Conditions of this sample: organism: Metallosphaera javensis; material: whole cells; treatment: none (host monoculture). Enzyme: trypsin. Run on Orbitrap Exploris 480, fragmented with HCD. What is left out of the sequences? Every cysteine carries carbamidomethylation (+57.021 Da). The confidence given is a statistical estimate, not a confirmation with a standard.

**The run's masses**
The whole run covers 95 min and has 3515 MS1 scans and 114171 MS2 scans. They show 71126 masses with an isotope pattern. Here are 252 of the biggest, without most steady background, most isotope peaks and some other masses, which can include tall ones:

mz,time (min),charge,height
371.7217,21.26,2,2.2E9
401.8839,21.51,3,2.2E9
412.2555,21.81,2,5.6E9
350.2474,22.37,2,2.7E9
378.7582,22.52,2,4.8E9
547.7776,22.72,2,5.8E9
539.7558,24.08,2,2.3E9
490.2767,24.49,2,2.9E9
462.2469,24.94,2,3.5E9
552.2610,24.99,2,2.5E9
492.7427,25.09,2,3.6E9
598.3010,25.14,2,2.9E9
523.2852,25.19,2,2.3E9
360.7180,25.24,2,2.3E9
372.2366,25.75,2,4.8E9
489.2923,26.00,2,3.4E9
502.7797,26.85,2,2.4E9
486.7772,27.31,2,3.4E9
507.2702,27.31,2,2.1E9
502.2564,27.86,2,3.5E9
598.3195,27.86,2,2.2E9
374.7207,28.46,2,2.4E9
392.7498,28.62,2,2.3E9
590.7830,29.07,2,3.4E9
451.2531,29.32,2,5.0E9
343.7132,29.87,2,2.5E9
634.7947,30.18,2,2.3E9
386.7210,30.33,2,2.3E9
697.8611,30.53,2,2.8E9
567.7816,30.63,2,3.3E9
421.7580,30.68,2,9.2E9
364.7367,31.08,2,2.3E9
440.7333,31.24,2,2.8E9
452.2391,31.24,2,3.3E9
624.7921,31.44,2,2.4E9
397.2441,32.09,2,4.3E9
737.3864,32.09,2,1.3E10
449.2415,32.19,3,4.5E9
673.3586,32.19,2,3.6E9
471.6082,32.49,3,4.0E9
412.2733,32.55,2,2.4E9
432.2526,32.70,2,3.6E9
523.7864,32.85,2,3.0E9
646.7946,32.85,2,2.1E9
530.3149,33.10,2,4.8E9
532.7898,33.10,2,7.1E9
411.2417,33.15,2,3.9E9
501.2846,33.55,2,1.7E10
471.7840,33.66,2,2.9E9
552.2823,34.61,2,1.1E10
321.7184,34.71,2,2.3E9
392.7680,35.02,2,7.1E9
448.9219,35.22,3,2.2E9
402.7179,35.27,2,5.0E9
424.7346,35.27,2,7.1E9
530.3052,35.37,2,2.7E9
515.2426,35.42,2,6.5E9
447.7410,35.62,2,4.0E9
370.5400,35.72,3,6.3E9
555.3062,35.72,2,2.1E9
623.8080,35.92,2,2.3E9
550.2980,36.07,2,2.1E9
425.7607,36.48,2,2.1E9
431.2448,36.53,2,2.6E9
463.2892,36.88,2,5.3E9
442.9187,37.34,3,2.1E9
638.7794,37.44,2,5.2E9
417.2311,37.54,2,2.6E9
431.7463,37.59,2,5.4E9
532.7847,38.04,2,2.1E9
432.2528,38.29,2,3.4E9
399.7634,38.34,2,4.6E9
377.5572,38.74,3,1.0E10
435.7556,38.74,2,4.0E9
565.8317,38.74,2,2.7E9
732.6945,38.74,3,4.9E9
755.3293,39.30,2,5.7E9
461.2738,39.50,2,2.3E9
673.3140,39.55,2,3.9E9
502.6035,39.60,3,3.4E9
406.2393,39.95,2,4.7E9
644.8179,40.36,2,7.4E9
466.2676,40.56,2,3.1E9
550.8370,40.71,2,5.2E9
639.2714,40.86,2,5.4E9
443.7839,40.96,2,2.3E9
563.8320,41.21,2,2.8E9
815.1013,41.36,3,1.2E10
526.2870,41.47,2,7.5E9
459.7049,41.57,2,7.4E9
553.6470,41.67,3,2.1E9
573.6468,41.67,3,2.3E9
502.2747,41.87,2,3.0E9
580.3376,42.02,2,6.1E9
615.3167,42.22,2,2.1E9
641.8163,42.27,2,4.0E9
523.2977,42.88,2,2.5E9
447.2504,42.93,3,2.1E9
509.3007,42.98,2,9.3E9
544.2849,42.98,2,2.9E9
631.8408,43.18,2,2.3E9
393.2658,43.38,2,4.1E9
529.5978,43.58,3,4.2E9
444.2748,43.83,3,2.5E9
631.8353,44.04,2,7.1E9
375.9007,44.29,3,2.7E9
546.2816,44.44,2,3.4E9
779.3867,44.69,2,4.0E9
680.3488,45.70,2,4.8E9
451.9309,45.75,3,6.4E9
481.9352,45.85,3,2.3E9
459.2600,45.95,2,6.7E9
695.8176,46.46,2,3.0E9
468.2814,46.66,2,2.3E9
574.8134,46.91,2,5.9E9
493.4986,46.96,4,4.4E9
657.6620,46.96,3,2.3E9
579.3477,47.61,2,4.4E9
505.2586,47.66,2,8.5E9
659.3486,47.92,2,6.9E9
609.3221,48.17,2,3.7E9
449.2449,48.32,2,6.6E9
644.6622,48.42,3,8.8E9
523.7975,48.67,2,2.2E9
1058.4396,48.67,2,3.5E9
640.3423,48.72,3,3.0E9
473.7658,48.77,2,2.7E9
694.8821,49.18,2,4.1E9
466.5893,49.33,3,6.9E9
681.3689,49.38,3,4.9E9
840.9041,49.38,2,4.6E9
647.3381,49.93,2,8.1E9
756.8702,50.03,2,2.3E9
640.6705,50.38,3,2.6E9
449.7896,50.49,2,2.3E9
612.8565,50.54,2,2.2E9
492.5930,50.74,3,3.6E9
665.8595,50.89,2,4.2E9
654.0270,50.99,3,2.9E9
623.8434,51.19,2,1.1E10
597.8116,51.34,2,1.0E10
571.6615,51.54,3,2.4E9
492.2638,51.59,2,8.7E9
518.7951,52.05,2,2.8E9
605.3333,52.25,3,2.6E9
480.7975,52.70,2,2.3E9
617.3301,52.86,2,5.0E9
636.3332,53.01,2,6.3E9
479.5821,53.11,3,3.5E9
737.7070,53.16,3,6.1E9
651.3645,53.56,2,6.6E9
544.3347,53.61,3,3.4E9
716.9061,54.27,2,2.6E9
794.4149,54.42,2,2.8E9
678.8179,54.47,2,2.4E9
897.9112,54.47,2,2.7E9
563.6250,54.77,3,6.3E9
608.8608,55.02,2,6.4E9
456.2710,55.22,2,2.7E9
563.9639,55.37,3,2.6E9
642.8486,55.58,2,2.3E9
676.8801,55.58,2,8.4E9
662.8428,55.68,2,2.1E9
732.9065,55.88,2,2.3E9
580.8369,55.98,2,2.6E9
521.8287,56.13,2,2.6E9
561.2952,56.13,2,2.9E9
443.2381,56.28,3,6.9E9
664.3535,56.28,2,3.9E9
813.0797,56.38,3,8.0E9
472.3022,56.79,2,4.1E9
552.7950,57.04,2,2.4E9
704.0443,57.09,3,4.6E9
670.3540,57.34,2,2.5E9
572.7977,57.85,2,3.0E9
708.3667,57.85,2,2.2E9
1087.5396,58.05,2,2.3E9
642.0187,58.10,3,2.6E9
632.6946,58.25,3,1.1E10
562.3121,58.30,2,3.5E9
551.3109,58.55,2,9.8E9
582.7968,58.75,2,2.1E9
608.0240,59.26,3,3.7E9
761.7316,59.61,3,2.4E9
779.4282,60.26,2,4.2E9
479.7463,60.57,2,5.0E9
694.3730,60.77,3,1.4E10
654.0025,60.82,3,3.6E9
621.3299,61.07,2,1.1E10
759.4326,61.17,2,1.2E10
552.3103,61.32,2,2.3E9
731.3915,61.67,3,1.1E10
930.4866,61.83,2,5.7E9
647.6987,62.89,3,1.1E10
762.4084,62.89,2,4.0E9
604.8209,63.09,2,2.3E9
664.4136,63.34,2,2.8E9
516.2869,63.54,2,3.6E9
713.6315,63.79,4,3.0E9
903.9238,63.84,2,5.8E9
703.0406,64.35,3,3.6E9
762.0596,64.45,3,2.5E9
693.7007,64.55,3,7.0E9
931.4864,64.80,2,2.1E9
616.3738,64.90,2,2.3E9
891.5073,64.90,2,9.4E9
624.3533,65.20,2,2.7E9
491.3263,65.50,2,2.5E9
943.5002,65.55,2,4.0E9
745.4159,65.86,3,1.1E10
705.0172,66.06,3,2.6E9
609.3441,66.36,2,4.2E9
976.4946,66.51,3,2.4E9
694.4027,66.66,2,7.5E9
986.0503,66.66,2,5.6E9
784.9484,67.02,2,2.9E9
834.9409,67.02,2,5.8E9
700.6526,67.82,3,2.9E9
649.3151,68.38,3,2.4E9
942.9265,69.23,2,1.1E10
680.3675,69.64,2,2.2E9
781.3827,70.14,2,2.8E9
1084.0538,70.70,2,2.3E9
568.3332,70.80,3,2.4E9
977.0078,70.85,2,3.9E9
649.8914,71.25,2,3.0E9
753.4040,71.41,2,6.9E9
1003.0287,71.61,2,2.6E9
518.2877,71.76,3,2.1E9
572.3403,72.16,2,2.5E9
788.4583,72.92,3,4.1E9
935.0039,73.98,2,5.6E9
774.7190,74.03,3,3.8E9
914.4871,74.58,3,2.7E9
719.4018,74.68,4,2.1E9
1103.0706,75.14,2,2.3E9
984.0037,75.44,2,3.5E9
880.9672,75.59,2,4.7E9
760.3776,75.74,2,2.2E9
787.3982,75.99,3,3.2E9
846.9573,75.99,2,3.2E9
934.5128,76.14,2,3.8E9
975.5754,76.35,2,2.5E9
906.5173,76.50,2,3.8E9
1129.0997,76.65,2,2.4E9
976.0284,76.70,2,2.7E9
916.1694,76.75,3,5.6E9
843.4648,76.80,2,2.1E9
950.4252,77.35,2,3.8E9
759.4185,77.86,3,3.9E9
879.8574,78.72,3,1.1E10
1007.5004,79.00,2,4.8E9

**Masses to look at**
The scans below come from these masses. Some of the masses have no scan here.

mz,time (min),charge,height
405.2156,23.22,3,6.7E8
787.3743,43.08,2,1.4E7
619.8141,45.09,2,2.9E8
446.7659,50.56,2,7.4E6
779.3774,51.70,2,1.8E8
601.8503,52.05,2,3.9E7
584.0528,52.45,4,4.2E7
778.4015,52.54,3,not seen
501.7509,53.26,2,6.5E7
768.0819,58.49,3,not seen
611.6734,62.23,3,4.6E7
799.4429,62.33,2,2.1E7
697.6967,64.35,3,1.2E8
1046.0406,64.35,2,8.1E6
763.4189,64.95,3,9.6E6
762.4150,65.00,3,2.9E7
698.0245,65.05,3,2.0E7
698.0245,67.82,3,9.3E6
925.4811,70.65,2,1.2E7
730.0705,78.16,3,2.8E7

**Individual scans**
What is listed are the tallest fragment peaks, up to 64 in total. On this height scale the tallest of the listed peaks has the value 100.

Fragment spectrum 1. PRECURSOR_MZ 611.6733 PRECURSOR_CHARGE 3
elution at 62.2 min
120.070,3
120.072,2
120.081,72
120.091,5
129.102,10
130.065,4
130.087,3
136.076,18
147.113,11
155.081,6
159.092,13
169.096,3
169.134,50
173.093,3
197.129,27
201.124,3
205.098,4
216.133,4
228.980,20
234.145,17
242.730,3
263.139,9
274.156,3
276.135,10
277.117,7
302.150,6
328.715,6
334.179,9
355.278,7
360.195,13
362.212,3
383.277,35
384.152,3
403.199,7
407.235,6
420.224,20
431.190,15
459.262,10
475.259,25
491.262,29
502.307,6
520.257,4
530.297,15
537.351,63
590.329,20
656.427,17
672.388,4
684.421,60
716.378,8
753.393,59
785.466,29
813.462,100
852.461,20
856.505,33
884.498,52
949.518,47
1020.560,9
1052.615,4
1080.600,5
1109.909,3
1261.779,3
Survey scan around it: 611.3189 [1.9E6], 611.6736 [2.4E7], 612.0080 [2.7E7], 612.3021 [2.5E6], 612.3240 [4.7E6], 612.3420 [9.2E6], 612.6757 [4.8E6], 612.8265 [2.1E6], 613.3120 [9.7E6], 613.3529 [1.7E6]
Leading candidate: RLIPGFEAPVYVAWSK, confident, 99%
Labelled peaks: y1 (147.113) | y2 (234.145) | y3 (420.224) | y4 (491.262) | y5 (590.329) | y6 (753.393) | y7 (852.461) | y8 (949.518) | y8 2+ (475.259) | y9 (1020.560) | b3 (383.277) | b5 (537.351) | b6 (684.421) | b7 (813.462) | b7 2+ (407.235) | b8 (884.498) | y1-H2O (129.102) | y1-NH3 (130.087) | y2-H2O (216.133) | y3-NH3 (403.199) | a3 (355.278) | a6 (656.427) | a7 (785.466) | a8 (856.505) | internal PG (155.081) | internal AP (169.096) | internal PV-CO (169.134) | internal PV (197.129) | internal GF (205.098) | internal VY (263.139) | internal FE (277.117) | internal PGF (302.150) | internal YVA (334.179) | internal PVY (360.195) | internal PGFE (431.190) | internal PVYV (459.262) | internal YVAW (520.257) | internal PVYVA (530.297) | internal PVYVAW (716.378) | immonium F (120.081) | immonium Y (136.076) | immonium W (159.092)

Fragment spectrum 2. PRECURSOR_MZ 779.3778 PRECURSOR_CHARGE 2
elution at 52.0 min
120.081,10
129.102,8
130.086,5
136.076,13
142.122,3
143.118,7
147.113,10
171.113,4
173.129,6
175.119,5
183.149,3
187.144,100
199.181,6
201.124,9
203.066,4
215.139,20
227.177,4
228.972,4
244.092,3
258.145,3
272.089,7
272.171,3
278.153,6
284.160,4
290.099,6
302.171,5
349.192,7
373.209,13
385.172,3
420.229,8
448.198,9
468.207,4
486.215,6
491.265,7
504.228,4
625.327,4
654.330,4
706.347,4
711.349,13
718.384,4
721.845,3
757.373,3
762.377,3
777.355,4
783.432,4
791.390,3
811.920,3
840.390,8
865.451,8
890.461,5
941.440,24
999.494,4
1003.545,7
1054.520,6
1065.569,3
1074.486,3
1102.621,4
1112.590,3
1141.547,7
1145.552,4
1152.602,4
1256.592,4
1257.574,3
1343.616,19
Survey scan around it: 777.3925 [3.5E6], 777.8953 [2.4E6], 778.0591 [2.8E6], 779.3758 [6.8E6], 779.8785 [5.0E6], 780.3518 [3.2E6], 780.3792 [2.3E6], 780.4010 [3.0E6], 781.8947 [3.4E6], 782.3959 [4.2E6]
Leading candidate: TISDSITEGYAAAMK, confident, 99%
Labelled peaks: y1 (147.113) | y2 (278.153) | y3 (349.192) | y4 (420.229) | y5 (491.265) | y6 (654.330) | y7 (711.349) | y8 (840.390) | y9 (941.440) | y10 (1054.520) | y11 (1141.547) | y12 (1256.592) | y13 (1343.616) | b2 (215.139) | b3 (302.171) | b5 (504.228) | y1-H2O (129.102) | y1-NH3 (130.086) | b3-H2O (284.160) | b5-H2O (486.215) | a2 (187.144) | internal IS-CO (173.129) | internal IS (201.124) | internal SD (203.066) | internal SDS-H2O (272.089) | internal SDS (290.099) | immonium Y (136.076)

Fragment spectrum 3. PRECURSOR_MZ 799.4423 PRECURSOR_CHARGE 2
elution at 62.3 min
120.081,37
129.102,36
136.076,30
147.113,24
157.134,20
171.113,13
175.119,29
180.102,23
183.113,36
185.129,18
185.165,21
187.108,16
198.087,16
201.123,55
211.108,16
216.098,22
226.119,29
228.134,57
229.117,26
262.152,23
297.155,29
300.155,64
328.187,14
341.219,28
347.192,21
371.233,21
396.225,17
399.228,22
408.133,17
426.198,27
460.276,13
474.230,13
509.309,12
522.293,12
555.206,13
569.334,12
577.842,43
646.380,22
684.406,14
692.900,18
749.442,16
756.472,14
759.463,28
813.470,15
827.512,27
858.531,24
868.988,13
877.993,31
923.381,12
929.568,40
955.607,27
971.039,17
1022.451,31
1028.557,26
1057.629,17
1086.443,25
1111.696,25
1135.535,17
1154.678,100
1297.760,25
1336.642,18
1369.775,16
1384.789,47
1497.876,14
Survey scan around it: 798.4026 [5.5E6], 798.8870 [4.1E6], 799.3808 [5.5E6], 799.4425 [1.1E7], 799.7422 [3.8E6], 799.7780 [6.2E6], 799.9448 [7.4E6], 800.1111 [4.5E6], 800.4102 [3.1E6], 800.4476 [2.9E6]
Leading candidate: EVGGTPQAVLSVIAEK, confident, 99%
Labelled peaks: y1 (147.113) | y3 (347.192) | y4 (460.276) | y6 (646.380) | y7 (759.463) | y8 (858.531) | y9 (929.568) | y10 (1057.629) | y11 (1154.678) | y11 2+ (577.842) | y14 (1369.775) | b2 (229.117) | y1-H2O (129.102) | y11-NH3 2+ (569.334) | b2-H2O (211.108) | b5-H2O (426.198) | a2 (201.123) | internal GGT-H2O (198.087) | internal GGT (216.098) | internal PQA (297.155) | internal PQAV (396.225) | internal PQAVL (509.309)

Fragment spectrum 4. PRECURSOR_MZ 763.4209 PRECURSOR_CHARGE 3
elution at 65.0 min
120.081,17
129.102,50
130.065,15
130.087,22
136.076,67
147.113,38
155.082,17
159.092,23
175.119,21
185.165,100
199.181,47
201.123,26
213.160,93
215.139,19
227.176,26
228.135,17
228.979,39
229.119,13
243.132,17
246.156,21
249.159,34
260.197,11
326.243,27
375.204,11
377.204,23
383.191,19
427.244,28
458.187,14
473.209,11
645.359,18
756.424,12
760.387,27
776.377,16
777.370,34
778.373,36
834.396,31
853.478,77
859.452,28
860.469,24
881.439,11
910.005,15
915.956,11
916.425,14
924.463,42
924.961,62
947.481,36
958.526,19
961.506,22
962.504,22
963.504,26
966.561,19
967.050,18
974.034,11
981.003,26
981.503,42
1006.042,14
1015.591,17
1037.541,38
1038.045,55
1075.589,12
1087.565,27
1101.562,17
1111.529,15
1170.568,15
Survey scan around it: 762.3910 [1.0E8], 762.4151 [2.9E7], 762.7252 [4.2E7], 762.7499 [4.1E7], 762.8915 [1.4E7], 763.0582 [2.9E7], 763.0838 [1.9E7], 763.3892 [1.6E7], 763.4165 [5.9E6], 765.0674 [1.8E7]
Leading candidate: IVLLSTIDRPMQIGN(+0.98)AWTEK at M+2, unlikely, 20%; or IVLLSTIDRPMQIGNAWTEK at M+3, unlikely, 10%; or IVLLSTIDRPMQ(+0.98)IGNAWTEK at M+2, unlikely, 5%
The 1 Da shift has two readings: isotope or deamidation.
Labelled peaks for the leading candidate: y1 (147.113) | y3 (377.204) | y16 2+ (924.463) | y17 2+ (981.003) | y18 2+ (1037.541) | b2 (213.160) | b3 (326.243) | b18 2+ (1006.042) | y1-H2O (129.102) | y1-NH3 (130.087) | y16-NH3 2+ (915.956) | b16-H2O 2+ (853.478) | a2 (185.165) | immonium W (159.092) | y16 2+ 13C (924.961) | y17 2+ 13C (981.503) | y18 2+ 13C (1038.045)

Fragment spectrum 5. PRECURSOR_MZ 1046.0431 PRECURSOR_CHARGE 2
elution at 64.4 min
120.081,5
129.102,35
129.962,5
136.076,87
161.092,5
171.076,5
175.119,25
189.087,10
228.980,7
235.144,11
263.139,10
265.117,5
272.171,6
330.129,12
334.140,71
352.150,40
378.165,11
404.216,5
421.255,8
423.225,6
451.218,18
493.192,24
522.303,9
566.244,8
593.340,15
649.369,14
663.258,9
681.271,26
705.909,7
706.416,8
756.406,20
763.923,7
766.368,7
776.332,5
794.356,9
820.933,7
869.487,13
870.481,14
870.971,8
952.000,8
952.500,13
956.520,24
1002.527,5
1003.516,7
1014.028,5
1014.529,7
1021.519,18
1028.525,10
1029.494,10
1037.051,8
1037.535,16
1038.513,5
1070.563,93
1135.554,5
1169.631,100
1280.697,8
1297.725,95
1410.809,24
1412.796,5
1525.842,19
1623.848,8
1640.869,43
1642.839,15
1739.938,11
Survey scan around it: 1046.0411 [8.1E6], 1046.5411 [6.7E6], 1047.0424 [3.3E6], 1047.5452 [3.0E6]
Leading candidate: STYVDDIKVNSLYATFVR, confident, 99%
Labelled peaks: y1 (175.119) | y3 (421.255) | y4 (522.303) | y5 (593.340) | y6 (756.406) | y7 (869.487) | y8 (956.520) | y9 (1070.563) | y10 (1169.631) | y11 (1297.725) | y11 2+ (649.369) | y12 (1410.809) | y12 2+ (705.909) | y13 (1525.842) | y14 (1640.869) | y14 2+ (820.933) | y15 (1739.938) | y16 2+ (952.000) | y17 2+ (1002.527) | b2 (189.087) | b3 (352.150) | b4 (451.218) | b5 (566.244) | b6 (681.271) | b7 (794.356) | b9 (1021.519) | b10 (1135.554) | y11-NH3 (1280.697) | y14-NH3 (1623.848) | b2-H2O (171.076) | b3-H2O (334.140) | b6-H2O (663.258) | b9-H2O (1003.516) | a2 (161.092) | a4 (423.225) | precursor-NH3 2+ (1037.535) | internal YV-CO (235.144) | internal YV (263.139) | internal TY (265.117) | internal VDD (330.129) | internal YVD (378.165) | internal YVDD (493.192) | immonium F (120.081) | immonium Y (136.076) | y12 2+ 13C (706.416) | y16 2+ 13C (952.500)

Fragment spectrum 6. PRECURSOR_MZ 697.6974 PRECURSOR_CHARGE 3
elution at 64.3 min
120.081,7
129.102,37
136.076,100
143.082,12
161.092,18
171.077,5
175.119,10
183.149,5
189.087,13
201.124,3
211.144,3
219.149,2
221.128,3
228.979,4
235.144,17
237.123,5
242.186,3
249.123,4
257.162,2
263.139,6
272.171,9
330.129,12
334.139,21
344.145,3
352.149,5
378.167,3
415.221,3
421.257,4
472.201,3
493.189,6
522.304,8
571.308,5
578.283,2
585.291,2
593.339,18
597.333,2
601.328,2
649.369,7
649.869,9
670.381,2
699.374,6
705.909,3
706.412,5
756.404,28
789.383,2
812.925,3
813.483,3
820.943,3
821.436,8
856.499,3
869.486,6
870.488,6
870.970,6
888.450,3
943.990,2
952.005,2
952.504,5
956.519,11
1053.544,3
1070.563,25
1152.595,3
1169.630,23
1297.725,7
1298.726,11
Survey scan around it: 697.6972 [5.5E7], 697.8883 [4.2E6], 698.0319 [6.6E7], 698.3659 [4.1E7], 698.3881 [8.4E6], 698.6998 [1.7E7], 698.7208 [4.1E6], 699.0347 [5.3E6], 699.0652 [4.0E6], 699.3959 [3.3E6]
Same neutral mass as scan 5, in a different charge state and at about the same time. Recurring here: that scan's y8, y9, y10, y11, y11 2+, y12 2+, y14 2+ and y16 2+.
Leading candidate: STYVDDIKVNSLYATFVR, confident, 99%
Labelled peaks: y1 (175.119) | y3 (421.257) | y4 (522.304) | y5 (593.339) | y6 (756.404) | y7 (869.486) | y8 (956.519) | y9 (1070.563) | y10 (1169.630) | y11 (1297.725) | y11 2+ (649.369) | y12 2+ (705.909) | y14 2+ (820.943) | y16 2+ (952.005) | b2 (189.087) | b3 (352.149) | y2-NH3 (257.162) | y9-NH3 (1053.544) | y10-NH3 (1152.595) | b2-H2O (171.077) | b3-H2O (334.139) | a2 (161.092) | internal SL (201.124) | internal TF-CO (221.128) | internal YV-CO (235.144) | internal IK (242.186) | internal TF (249.123) | internal YV (263.139) | internal VDD (330.129) | internal DDI (344.145) | internal YVD (378.167) | internal YVDD (493.189) | immonium F (120.081) | immonium Y (136.076) | y11 2+ 13C (649.869) | y12 2+ 13C (706.412) | y7 13C (870.488) | y16 2+ 13C (952.504) | y11 13C (1298.726)

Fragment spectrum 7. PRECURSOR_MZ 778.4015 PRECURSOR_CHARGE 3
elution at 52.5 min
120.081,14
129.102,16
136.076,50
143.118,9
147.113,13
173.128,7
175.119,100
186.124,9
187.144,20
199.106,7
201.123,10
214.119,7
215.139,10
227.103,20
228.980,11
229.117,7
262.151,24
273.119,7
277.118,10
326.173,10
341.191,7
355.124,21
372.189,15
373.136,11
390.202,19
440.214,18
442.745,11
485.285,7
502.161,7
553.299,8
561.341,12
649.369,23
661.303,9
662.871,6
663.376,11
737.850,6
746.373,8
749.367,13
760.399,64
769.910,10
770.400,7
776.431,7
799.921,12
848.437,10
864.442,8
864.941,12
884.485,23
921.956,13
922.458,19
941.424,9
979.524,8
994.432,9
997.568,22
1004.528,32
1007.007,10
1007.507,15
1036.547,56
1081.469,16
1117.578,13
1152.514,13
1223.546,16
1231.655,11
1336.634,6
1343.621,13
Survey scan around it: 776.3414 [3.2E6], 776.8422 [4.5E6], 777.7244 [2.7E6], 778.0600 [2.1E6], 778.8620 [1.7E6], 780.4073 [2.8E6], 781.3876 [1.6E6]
Leading candidate: ITNEK(+14.02)VNAIIAASGFEHFDSR, likely, 70%; or ITNE(+14.02)KVNAIIAASGFEHFDSR, unlikely, 15%
Too few site-determining ions to place the modification firmly.
Labelled peaks for the leading candidate: y1 (175.119) | y2 (262.151) | y5 (661.303) | y8 (994.432) | y9 (1081.469) | y10 (1152.514) | y11 (1223.546) | y12 (1336.634) | b2 (215.139) | b8 (884.485) | b8 2+ (442.745) | b9 (997.568) | b4-H2O (440.214) | a2 (187.144) | immonium F (120.081)

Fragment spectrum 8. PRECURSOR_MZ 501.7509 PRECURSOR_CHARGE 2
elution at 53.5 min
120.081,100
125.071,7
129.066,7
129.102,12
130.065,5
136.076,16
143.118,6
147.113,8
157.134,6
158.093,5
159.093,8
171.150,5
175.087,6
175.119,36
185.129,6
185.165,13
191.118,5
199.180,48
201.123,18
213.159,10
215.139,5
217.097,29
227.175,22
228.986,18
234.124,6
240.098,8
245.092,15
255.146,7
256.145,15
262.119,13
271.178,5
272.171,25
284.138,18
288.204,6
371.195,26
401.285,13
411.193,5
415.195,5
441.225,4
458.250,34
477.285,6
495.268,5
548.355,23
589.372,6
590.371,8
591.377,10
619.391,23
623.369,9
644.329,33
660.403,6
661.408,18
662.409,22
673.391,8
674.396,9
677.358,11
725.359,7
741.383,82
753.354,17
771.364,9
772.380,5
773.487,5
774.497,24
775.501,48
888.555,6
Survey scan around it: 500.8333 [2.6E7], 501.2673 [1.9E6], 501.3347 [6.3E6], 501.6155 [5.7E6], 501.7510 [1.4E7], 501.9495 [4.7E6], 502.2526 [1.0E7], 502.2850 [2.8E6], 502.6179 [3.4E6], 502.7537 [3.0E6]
Leading candidate: FNPWWPR, confident, 99%
Labelled peaks: y1 (175.119) | y2 (272.171) | y3 (458.250) | y4 (644.329) | y5 (741.383) | y5 2+ (371.195) | b2 (262.119) | y1-NH3 (158.093) | y2-NH3 (255.146) | y3-NH3 (441.225) | b2-NH3 (245.092) | a2 (234.124) | immonium F (120.081) | immonium W (159.093)
Probably co-isolated: EQVREEIAFLIR (3+, m/z 501.62): y2 (288.204) | y3 (401.285) | y4 (548.355) | y5 (619.391) | b6 (771.364)

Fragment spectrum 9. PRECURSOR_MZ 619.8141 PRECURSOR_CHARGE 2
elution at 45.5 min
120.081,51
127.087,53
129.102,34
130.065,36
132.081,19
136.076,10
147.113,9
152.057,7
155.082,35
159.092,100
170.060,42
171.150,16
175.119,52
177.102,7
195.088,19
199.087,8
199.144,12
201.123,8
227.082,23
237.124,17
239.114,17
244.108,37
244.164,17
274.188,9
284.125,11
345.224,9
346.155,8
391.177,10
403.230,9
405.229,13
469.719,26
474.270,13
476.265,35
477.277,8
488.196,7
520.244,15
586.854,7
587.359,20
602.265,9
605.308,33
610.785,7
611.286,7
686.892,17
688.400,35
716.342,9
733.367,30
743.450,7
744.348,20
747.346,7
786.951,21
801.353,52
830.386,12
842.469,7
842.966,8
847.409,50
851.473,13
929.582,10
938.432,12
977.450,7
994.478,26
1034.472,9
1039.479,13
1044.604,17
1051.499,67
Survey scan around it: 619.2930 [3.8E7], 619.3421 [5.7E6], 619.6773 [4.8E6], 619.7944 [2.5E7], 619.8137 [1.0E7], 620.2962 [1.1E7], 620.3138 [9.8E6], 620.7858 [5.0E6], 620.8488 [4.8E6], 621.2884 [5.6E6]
Leading candidate: HGFYEIFTPK, probable, 90%
Labelled peaks: y1 (147.113) | y2 (244.164) | b2 (195.088) | b6 (747.346) | y1-H2O (129.102) | y4-H2O (474.270) | y5-H2O (587.359) | b8-H2O (977.450) | immonium F (120.081) | immonium Y (136.076)

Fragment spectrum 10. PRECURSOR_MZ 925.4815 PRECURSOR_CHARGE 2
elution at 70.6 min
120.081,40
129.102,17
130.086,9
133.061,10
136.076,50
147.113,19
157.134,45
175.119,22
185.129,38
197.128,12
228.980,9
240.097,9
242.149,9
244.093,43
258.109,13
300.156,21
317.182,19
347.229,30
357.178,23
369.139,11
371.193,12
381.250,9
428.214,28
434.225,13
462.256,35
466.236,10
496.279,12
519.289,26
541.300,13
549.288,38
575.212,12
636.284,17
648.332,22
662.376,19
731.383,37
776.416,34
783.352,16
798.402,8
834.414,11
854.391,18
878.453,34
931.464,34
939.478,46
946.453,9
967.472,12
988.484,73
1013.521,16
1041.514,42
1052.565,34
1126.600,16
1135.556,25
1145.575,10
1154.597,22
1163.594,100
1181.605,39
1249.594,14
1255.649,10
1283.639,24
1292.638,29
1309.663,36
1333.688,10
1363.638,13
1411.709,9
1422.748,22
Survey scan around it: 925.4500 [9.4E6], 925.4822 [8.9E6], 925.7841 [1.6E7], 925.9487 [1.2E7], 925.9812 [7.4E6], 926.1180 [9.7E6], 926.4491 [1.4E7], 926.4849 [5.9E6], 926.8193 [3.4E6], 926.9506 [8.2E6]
Leading candidate: ALDQLQELYNLSN(+0.98)SLK, confident, 99%
Labelled peaks: y1 (147.113) | y3 (347.229) | y4 (462.256) | y5 (549.288) | y6 (662.376) | y7 (776.416) | y8 (939.478) | y9 (1052.565) | y10 (1181.605) | y11 (1309.663) | y12 (1422.748) | b2 (185.129) | b3 (300.156) | b4 (428.214) | b5 (541.300) | b7 (798.402) | y1-H2O (129.102) | y1-NH3 (130.086) | y10-H2O (1163.594) | y11-NH3 (1292.638) | a2 (157.134) | internal QE-H2O (240.097) | internal QL (242.149) | internal DQ (244.093) | internal QE (258.109) | internal LDQ (357.178) | internal LQE (371.193) | immonium Y (136.076)

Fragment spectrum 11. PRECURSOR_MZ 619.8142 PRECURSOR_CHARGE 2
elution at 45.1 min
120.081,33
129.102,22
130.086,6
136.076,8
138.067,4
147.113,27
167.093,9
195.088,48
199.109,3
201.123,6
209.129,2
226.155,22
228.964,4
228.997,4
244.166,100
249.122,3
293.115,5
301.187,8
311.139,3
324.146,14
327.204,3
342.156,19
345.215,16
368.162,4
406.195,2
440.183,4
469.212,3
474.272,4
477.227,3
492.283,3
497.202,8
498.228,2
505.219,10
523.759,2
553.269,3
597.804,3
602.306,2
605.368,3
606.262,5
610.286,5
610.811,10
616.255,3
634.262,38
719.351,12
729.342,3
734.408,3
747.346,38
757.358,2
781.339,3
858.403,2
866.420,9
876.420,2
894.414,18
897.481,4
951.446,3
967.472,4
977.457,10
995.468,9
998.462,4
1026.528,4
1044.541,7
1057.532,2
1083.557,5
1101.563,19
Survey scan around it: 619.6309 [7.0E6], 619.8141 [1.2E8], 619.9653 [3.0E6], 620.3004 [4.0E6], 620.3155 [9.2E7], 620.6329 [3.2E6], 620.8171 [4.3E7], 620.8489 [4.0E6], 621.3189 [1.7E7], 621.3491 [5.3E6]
The same precursor as scan 9 and at about the same time. Recurring here: scan 9's b2, b6, y1 and y2.
Leading candidate: HGFYEIFTPK, confident, 99%
Labelled peaks: y1 (147.113) | y2 (244.166) | y3 (345.215) | y4 (492.283) | y5 (605.368) | y6 (734.408) | y8 (1044.541) | y9 (1101.563) | b2 (195.088) | b3 (342.156) | b4 (505.219) | b5 (634.262) | b6 (747.346) | b7 (894.414) | b8 (995.468) | y1-H2O (129.102) | y1-NH3 (130.086) | y2-H2O (226.155) | y3-H2O (327.204) | y4-H2O (474.272) | y8-H2O (1026.528) | y9-H2O (1083.557) | b3-H2O (324.146) | b5-H2O (616.255) | b6-H2O (729.342) | b8-H2O (977.457) | a2 (167.093) | a4 (477.227) | a6 (719.351) | a7 (866.420) | a8 (967.472) | precursor-H2O 2+ (610.811) | internal TP (199.109) | internal FT (249.122) | internal YE (293.115) | internal FY (311.139) | internal GFY (368.162) | internal YEI (406.195) | internal FYE (440.183) | internal GFYE (497.202) | internal FYEI (553.269) | immonium F (120.081) | immonium Y (136.076)

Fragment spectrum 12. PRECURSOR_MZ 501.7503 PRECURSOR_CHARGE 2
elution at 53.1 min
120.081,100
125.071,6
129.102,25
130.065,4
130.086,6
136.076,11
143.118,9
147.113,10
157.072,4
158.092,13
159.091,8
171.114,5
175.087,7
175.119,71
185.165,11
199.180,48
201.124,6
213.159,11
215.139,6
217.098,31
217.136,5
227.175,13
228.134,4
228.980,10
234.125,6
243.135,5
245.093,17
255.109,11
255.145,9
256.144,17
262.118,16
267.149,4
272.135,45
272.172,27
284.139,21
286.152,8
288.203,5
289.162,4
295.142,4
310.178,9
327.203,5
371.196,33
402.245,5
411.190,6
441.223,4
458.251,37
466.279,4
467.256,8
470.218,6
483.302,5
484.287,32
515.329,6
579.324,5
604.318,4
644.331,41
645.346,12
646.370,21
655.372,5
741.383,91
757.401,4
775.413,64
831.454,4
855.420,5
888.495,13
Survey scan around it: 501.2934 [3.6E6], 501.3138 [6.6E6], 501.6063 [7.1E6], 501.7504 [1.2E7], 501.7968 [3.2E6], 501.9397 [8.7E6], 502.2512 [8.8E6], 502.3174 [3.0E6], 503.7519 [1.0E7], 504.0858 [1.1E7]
The same precursor as scan 8 and at about the same time. Recurring here: that scan's b2, y1, y2, y3, y4, y5 and y5 2+.
Leading candidate: FNPWWPR, confident, 99%
Labelled peaks: y1 (175.119) | y2 (272.172) | y3 (458.251) | y4 (644.331) | y5 (741.383) | y5 2+ (371.196) | y6 (855.420) | b2 (262.118) | y1-NH3 (158.092) | y2-NH3 (255.145) | y3-NH3 (441.223) | b2-NH3 (245.093) | a2 (234.125) | internal PW-CO (256.144) | internal PW (284.139) | internal PWW (470.218) | immonium F (120.081) | immonium W (159.091)

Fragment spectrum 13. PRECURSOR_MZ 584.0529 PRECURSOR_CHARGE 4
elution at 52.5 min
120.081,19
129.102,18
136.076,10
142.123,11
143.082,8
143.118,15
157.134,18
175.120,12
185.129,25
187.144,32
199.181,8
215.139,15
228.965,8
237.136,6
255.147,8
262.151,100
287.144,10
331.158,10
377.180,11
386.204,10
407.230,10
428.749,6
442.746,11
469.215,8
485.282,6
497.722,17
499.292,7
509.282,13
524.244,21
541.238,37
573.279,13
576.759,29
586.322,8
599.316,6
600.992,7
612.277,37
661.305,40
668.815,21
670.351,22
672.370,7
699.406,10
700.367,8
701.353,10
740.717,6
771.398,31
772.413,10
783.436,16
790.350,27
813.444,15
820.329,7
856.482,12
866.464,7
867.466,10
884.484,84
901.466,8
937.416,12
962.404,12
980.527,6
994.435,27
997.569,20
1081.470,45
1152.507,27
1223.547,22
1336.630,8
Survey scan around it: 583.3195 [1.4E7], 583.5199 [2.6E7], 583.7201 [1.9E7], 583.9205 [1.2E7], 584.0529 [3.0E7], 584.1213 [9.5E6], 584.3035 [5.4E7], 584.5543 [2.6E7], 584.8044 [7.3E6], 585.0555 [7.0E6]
Leading candidate: ITNEK(+14.02)VNAIIAASGFEHFDSR, possible, 60%; or ITNE(+14.02)KVNAIIAASGFEHFDSR, unlikely, 20%
Too few site-determining ions to place the modification firmly.
Labelled peaks for the leading candidate: y1 (175.120) | y2 (262.151) | y3 (377.180) | y4 (524.244) | y5 (661.305) | y5 2+ (331.158) | y6 (790.350) | y7 (937.416) | y7 2+ (469.215) | y8 (994.435) | y8 2+ (497.722) | y9 (1081.470) | y9 2+ (541.238) | y10 (1152.507) | y10 2+ (576.759) | y11 (1223.547) | y11 2+ (612.277) | y12 (1336.630) | y12 2+ (668.815) | y20 3+ (740.717) | b2 (215.139) | b6 (699.406) | b7 (813.444) | b7 2+ (407.230) | b8 (884.484) | b8 2+ (442.746) | b9 (997.569) | b9 2+ (499.292) | b8-H2O (866.464) | b8-NH3 (867.466) | a2 (187.144) | internal AA (143.082) | internal AI-CO (157.134) | internal AI (185.129) | internal NEK(+14.02) (386.204) | immonium F (120.081)

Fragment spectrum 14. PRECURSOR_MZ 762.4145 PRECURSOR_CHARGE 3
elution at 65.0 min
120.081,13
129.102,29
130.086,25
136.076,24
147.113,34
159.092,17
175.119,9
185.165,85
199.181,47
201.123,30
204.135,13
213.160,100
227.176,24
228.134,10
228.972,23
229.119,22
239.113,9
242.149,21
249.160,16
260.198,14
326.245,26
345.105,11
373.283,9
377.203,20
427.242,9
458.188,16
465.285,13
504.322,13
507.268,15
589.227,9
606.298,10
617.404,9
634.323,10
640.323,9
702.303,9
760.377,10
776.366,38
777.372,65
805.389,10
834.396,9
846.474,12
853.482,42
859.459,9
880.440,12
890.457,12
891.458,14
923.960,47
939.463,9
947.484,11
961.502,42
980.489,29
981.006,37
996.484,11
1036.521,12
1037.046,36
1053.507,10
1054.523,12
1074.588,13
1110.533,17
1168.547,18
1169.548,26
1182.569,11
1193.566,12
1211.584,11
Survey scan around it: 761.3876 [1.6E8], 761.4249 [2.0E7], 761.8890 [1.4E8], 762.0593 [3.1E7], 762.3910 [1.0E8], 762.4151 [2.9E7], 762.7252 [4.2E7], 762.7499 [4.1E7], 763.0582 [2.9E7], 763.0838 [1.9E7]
Leading candidate: IVLLSTIDRPMQIGNAWTEK, probable, 90%
Labelled peaks: y1 (147.113) | y3 (377.203) | y5 (634.323) | y7 (805.389) | y15 2+ (880.440) | y16 2+ (923.960) | y18 2+ (1037.046) | b2 (213.160) | b3 (326.245) | y1-H2O (129.102) | y1-NH3 (130.086) | a2 (185.165) | immonium W (159.092)

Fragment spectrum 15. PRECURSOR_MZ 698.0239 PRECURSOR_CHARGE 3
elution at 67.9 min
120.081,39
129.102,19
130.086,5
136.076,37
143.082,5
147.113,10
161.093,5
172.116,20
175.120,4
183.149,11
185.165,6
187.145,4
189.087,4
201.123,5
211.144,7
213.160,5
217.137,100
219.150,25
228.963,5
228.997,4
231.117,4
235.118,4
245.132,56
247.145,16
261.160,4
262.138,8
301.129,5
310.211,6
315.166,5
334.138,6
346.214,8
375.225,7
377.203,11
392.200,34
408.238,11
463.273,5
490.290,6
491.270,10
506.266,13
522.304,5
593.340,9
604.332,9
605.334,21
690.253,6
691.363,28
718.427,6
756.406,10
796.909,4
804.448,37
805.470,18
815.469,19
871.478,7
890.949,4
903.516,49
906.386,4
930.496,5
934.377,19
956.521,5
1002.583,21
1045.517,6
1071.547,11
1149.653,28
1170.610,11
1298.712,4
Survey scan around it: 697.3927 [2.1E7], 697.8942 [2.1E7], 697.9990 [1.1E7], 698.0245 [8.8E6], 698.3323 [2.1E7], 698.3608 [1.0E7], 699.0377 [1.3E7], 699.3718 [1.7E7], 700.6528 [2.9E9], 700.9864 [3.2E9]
Against scan 5, this peptide measures about 0.98 Da heavier. Shared peaks include scan 5's b2, y1, y4, y5, y6 and y8. Shifted by that mass: that scan's y9 to 1071.547, y10 to 1170.610, y11 to 1298.712.
Leading candidate: STYVDDIKVN(+0.98)SLYATFVR, probable, 95%
Labelled peaks: y1 (175.120) | y4 (522.304) | y5 (593.340) | y6 (756.406) | y8 (956.521) | y9 (1071.547) | y10 (1170.610) | y11 (1298.712) | b2 (189.087) | b3-H2O (334.138) | a2 (161.093) | immonium F (120.081) | immonium Y (136.076)

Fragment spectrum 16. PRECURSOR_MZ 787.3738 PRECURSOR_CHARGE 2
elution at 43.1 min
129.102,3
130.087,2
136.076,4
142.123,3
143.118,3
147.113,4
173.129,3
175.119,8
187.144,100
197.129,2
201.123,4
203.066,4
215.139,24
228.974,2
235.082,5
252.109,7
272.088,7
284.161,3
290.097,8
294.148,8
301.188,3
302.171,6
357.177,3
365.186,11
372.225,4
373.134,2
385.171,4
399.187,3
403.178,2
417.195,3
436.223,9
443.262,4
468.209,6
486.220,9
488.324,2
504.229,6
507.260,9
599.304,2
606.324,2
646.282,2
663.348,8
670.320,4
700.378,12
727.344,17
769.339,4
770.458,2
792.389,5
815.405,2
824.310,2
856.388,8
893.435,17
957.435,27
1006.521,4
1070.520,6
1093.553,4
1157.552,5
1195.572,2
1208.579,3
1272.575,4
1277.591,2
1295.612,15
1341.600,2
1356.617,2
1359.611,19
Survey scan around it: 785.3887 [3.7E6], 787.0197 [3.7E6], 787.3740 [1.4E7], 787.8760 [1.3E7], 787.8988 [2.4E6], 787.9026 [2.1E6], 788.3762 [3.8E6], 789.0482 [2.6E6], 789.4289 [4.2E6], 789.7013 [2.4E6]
Against scan 2, this peptide measures about 15.99 Da heavier. Shared peaks include scan 2's b2, b3, b5 and y1. Moved by the same mass: that scan's y2 to 294.148, y3 to 365.186, y4 to 436.223, y5 to 507.260, y6 to 670.320.
Leading candidate: TISDSITEGYAAAM(+15.99)K, confident, 99%
Labelled peaks: y1 (147.113) | y2 (294.148) | y3 (365.186) | y4 (436.223) | y5 (507.260) | y6 (670.320) | y7 (727.344) | y8 (856.388) | y9 (957.435) | y10 (1070.520) | y11 (1157.552) | y12 (1272.575) | y13 (1359.611) | b2 (215.139) | b3 (302.171) | b4 (417.195) | b5 (504.229) | y1-H2O (129.102) | y1-NH3 (130.087) | y3-CH4SO (301.188) | y4-CH4SO (372.225) | y5-CH4SO (443.262) | y6-CH4SO (606.324) | y7-CH4SO (663.348) | y8-CH4SO (792.389) | y9-CH4SO (893.435) | y10-CH4SO (1006.521) | y11-CH4SO (1093.553) | y12-CH4SO (1208.579) | y13-CH4SO (1295.612) | y13-H2O (1341.600) | b2-H2O (197.129) | b3-H2O (284.161) | b4-H2O (399.187) | b5-H2O (486.220) | b6-H2O (599.304) | a2 (187.144) | internal IS-CO (173.129) | internal IS (201.123) | internal SD (203.066) | internal SDS-H2O (272.088) | internal SDS (290.097) | immonium Y (136.076)

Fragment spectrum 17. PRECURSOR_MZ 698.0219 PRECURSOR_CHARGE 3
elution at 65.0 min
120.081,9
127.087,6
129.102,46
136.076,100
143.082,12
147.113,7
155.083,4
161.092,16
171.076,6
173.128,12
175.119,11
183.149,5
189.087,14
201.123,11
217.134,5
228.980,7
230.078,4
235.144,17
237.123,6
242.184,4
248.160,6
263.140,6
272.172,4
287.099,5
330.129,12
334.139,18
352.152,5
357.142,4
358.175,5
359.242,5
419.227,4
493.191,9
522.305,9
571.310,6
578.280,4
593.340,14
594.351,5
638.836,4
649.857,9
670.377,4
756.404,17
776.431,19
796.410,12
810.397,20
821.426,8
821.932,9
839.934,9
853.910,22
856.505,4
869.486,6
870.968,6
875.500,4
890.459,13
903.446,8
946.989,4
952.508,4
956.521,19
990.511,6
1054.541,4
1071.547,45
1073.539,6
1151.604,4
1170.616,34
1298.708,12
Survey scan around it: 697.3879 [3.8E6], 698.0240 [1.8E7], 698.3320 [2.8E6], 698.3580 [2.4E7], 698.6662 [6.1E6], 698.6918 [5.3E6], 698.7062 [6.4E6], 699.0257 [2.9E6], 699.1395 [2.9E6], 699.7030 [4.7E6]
The same precursor as scan 15, but 3 min earlier. The peaks in common include scan 15's y1, y4, y5, y6, y8, y9, y10 and y11.
Leading candidate: STYVDDIKVN(+0.98)SLYATFVR, confident, 99%
Labelled peaks: y1 (175.119) | y4 (522.305) | y5 (593.340) | y6 (756.404) | y7 (869.486) | y8 (956.521) | y9 (1071.547) | y10 (1170.616) | y11 (1298.708) | y11 2+ (649.857) | y14 2+ (821.426) | y15 2+ (870.968) | b2 (189.087) | b3 (352.152) | b2-H2O (171.076) | b3-H2O (334.139) | a2 (161.092) | internal SL-CO (173.128) | internal SL (201.123) | internal YV-CO (235.144) | internal IK (242.184) | internal YV (263.140) | internal VDD (330.129) | internal ATFV (419.227) | internal YVDD (493.191) | immonium F (120.081) | immonium Y (136.076) | y14 2+ 13C (821.932)

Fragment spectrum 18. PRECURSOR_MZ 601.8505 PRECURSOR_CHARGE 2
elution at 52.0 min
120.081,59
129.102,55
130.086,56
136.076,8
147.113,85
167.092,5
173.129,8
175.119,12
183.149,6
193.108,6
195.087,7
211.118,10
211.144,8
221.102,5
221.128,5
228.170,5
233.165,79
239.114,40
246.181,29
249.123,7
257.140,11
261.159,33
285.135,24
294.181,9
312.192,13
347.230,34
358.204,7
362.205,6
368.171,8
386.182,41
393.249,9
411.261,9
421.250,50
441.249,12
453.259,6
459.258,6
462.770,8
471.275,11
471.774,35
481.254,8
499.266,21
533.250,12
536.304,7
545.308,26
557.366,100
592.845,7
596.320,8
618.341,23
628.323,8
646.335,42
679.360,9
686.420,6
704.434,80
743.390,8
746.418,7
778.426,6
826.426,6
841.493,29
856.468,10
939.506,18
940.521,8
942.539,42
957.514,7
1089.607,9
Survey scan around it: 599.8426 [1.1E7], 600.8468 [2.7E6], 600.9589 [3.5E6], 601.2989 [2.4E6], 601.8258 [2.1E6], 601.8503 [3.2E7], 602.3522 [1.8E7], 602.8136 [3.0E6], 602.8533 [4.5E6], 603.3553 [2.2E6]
Leading candidate: IFTHFPITVK, confident, 99%
Labelled peaks: y1 (147.113) | y2 (246.181) | y3 (347.230) | y5 (557.366) | y6 (704.434) | y7 (841.493) | y7 2+ (421.250) | y8 (942.539) | y8 2+ (471.774) | y9 (1089.607) | y9 2+ (545.308) | b2 (261.159) | b3 (362.205) | b4 (499.266) | b5 (646.335) | b6 (743.390) | b7 (856.468) | b8 (957.514) | y1-H2O (129.102) | y1-NH3 (130.086) | y2-H2O (228.170) | y6-H2O (686.420) | y8-H2O 2+ (462.770) | y9-H2O 2+ (536.304) | b4-H2O (481.254) | b5-H2O (628.323) | b8-H2O (939.506) | a2 (233.165) | a4 (471.275) | a5 (618.341) | precursor-H2O 2+ (592.845) | internal PI-CO (183.149) | internal TH-CO (211.118) | internal PI (211.144) | internal TH-H2O (221.102) | internal FT-CO (221.128) | internal TH (239.114) | internal FT (249.123) | internal HF-CO (257.140) | internal HF (285.135) | internal PIT-H2O (294.181) | internal PIT (312.192) | internal FTH-H2O (368.171) | internal FTH (386.182) | internal PITV (411.261) | internal FPIT (459.258) | internal FTHF (533.250) | immonium F (120.081)

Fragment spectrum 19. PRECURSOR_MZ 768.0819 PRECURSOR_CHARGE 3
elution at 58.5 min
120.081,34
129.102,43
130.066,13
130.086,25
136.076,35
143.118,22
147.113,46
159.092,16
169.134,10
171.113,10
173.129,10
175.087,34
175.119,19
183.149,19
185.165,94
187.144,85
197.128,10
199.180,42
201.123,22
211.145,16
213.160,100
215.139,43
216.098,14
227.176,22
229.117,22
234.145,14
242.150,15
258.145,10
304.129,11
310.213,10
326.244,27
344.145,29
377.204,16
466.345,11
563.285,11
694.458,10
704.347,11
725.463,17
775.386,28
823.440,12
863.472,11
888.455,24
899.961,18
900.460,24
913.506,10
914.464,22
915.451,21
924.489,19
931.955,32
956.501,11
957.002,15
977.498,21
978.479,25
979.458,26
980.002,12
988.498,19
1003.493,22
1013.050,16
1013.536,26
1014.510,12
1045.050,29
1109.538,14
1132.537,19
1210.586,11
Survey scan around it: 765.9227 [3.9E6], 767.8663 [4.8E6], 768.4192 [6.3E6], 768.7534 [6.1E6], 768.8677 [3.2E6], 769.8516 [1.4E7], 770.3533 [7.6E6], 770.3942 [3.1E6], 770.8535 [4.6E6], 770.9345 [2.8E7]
Leading candidate: IVLLSTIDRPM(+15.99)QIGNAWTEK at M+1, probable, 85%
Labelled peaks: y1 (147.113) | y3 (377.204) | y4 (563.285) | y16 2+ (931.955) | y17 2+ (988.498) | y18 2+ (1045.050) | b2 (213.160) | b3 (326.244) | b18 2+ (1013.536) | y1-H2O (129.102) | y1-NH3 (130.086) | y2-H2O (258.145) | y2-NH3 2+ (130.066) | y8-H2O (900.460) | y16-CH4SO 2+ (899.961) | y17-CH4SO 2+ (956.501) | a2 (185.165) | immonium W (159.092) | y17-CH4SO 2+ 13C (957.002)

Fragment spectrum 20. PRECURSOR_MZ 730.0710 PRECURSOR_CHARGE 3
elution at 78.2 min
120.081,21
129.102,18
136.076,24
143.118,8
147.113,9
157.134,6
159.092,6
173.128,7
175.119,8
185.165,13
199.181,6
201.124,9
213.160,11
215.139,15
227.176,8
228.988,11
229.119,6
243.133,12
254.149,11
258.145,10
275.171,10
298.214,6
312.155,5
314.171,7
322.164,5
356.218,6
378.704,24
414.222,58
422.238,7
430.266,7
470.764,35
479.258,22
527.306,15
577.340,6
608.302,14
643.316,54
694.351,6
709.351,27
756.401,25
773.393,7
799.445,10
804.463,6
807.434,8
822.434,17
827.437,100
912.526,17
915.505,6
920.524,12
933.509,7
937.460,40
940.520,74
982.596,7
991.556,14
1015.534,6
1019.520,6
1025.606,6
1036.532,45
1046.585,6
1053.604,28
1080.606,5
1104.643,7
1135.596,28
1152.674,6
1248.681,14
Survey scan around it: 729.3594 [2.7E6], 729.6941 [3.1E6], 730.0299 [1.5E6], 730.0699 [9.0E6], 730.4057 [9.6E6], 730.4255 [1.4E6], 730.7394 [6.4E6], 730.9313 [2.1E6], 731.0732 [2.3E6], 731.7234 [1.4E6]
Leading candidate: RGGSVADIAILVVDITEGFQK, confident, 99%
Labelled peaks: y1 (147.113) | y2 (275.171) | y3 (422.238) | y4 (479.258) | y5 (608.302) | y6 (709.351) | y7 (822.434) | y8 (937.460) | y9 (1036.532) | y10 (1135.596) | y11 (1248.681) | b7 (643.316) | b7 2+ (322.164) | b8 (756.401) | b8 2+ (378.704) | b9 (827.437) | b9 2+ (414.222) | b10 (940.520) | b10 2+ (470.764) | b11 (1053.604) | b11 2+ (527.306) | b12 (1152.674) | y1-H2O (129.102) | y2-NH3 (258.145) | a9 (799.445) | a10 (912.526) | a11 (1025.606) | internal LV-CO (185.165) | internal IL-CO (199.181) | internal DI-CO (201.124) | internal LV (213.160) | internal IT (215.139) | internal IL (227.176) | internal DI (229.119) | internal IAI (298.214) | internal VVD (314.171) | immonium F (120.081)

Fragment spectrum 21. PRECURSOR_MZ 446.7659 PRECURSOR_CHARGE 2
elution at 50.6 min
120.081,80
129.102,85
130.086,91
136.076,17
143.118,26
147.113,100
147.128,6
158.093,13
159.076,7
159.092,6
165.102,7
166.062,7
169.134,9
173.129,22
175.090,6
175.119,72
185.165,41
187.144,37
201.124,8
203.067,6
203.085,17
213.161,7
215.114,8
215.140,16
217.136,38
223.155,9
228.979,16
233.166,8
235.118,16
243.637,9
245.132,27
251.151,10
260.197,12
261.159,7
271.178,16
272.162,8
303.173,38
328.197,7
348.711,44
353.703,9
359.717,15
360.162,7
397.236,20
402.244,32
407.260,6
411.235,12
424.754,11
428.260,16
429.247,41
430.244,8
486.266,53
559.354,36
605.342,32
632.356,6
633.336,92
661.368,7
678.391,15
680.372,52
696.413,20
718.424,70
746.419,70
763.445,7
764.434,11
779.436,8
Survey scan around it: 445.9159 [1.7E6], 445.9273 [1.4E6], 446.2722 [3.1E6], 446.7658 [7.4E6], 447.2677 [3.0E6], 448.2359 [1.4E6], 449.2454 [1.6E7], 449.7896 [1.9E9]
Leading candidate: TIRDFLK, possible, 55%; or TIRDFIK, unlikely, 30%
I/L variants: identical fragment masses.
Labelled peaks for the leading candidate: y1 (147.113) | y2 (260.197) | y5 (678.391) | b2 (215.140) | b4 (486.266) | b4 2+ (243.637) | b5 (633.336) | b6 (746.419) | y1-H2O (129.102) | y1-NH3 (130.086) | y5-NH3 (661.368) | a2 (187.144) | a5 (605.342) | a6 (718.424) | immonium F (120.081)

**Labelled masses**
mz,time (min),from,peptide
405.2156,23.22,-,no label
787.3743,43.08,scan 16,TISDSITEGYAAAM(+15.99)K
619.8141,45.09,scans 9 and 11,HGFYEIFTPK
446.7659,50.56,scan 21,TIRDFLK (I or L uncertain)
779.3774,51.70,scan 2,TISDSITEGYAAAMK
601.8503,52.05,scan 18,IFTHFPITVK
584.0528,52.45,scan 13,ITNEK(+14.02)VNAIIAASGFEHFDSR (uncertain)
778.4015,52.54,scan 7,ITNEK(+14.02)VNAIIAASGFEHFDSR (site uncertain)
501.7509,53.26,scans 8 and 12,FNPWWPR
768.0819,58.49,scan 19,IVLLSTIDRPM(+15.99)QIGNAWTEK at M+1
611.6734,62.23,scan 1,RLIPGFEAPVYVAWSK
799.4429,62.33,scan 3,EVGGTPQAVLSVIAEK
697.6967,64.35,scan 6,STYVDDIKVNSLYATFVR
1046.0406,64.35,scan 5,STYVDDIKVNSLYATFVR
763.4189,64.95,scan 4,IVLLSTIDRPMQIGN(+0.98)AWTEK at M+2 (only a guess)
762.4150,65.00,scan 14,IVLLSTIDRPMQIGNAWTEK
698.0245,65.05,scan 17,STYVDDIKVN(+0.98)SLYATFVR
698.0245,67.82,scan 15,STYVDDIKVN(+0.98)SLYATFVR
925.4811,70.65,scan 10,ALDQLQELYNLSN(+0.98)SLK
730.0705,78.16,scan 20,RGGSVADIAILVVDITEGFQK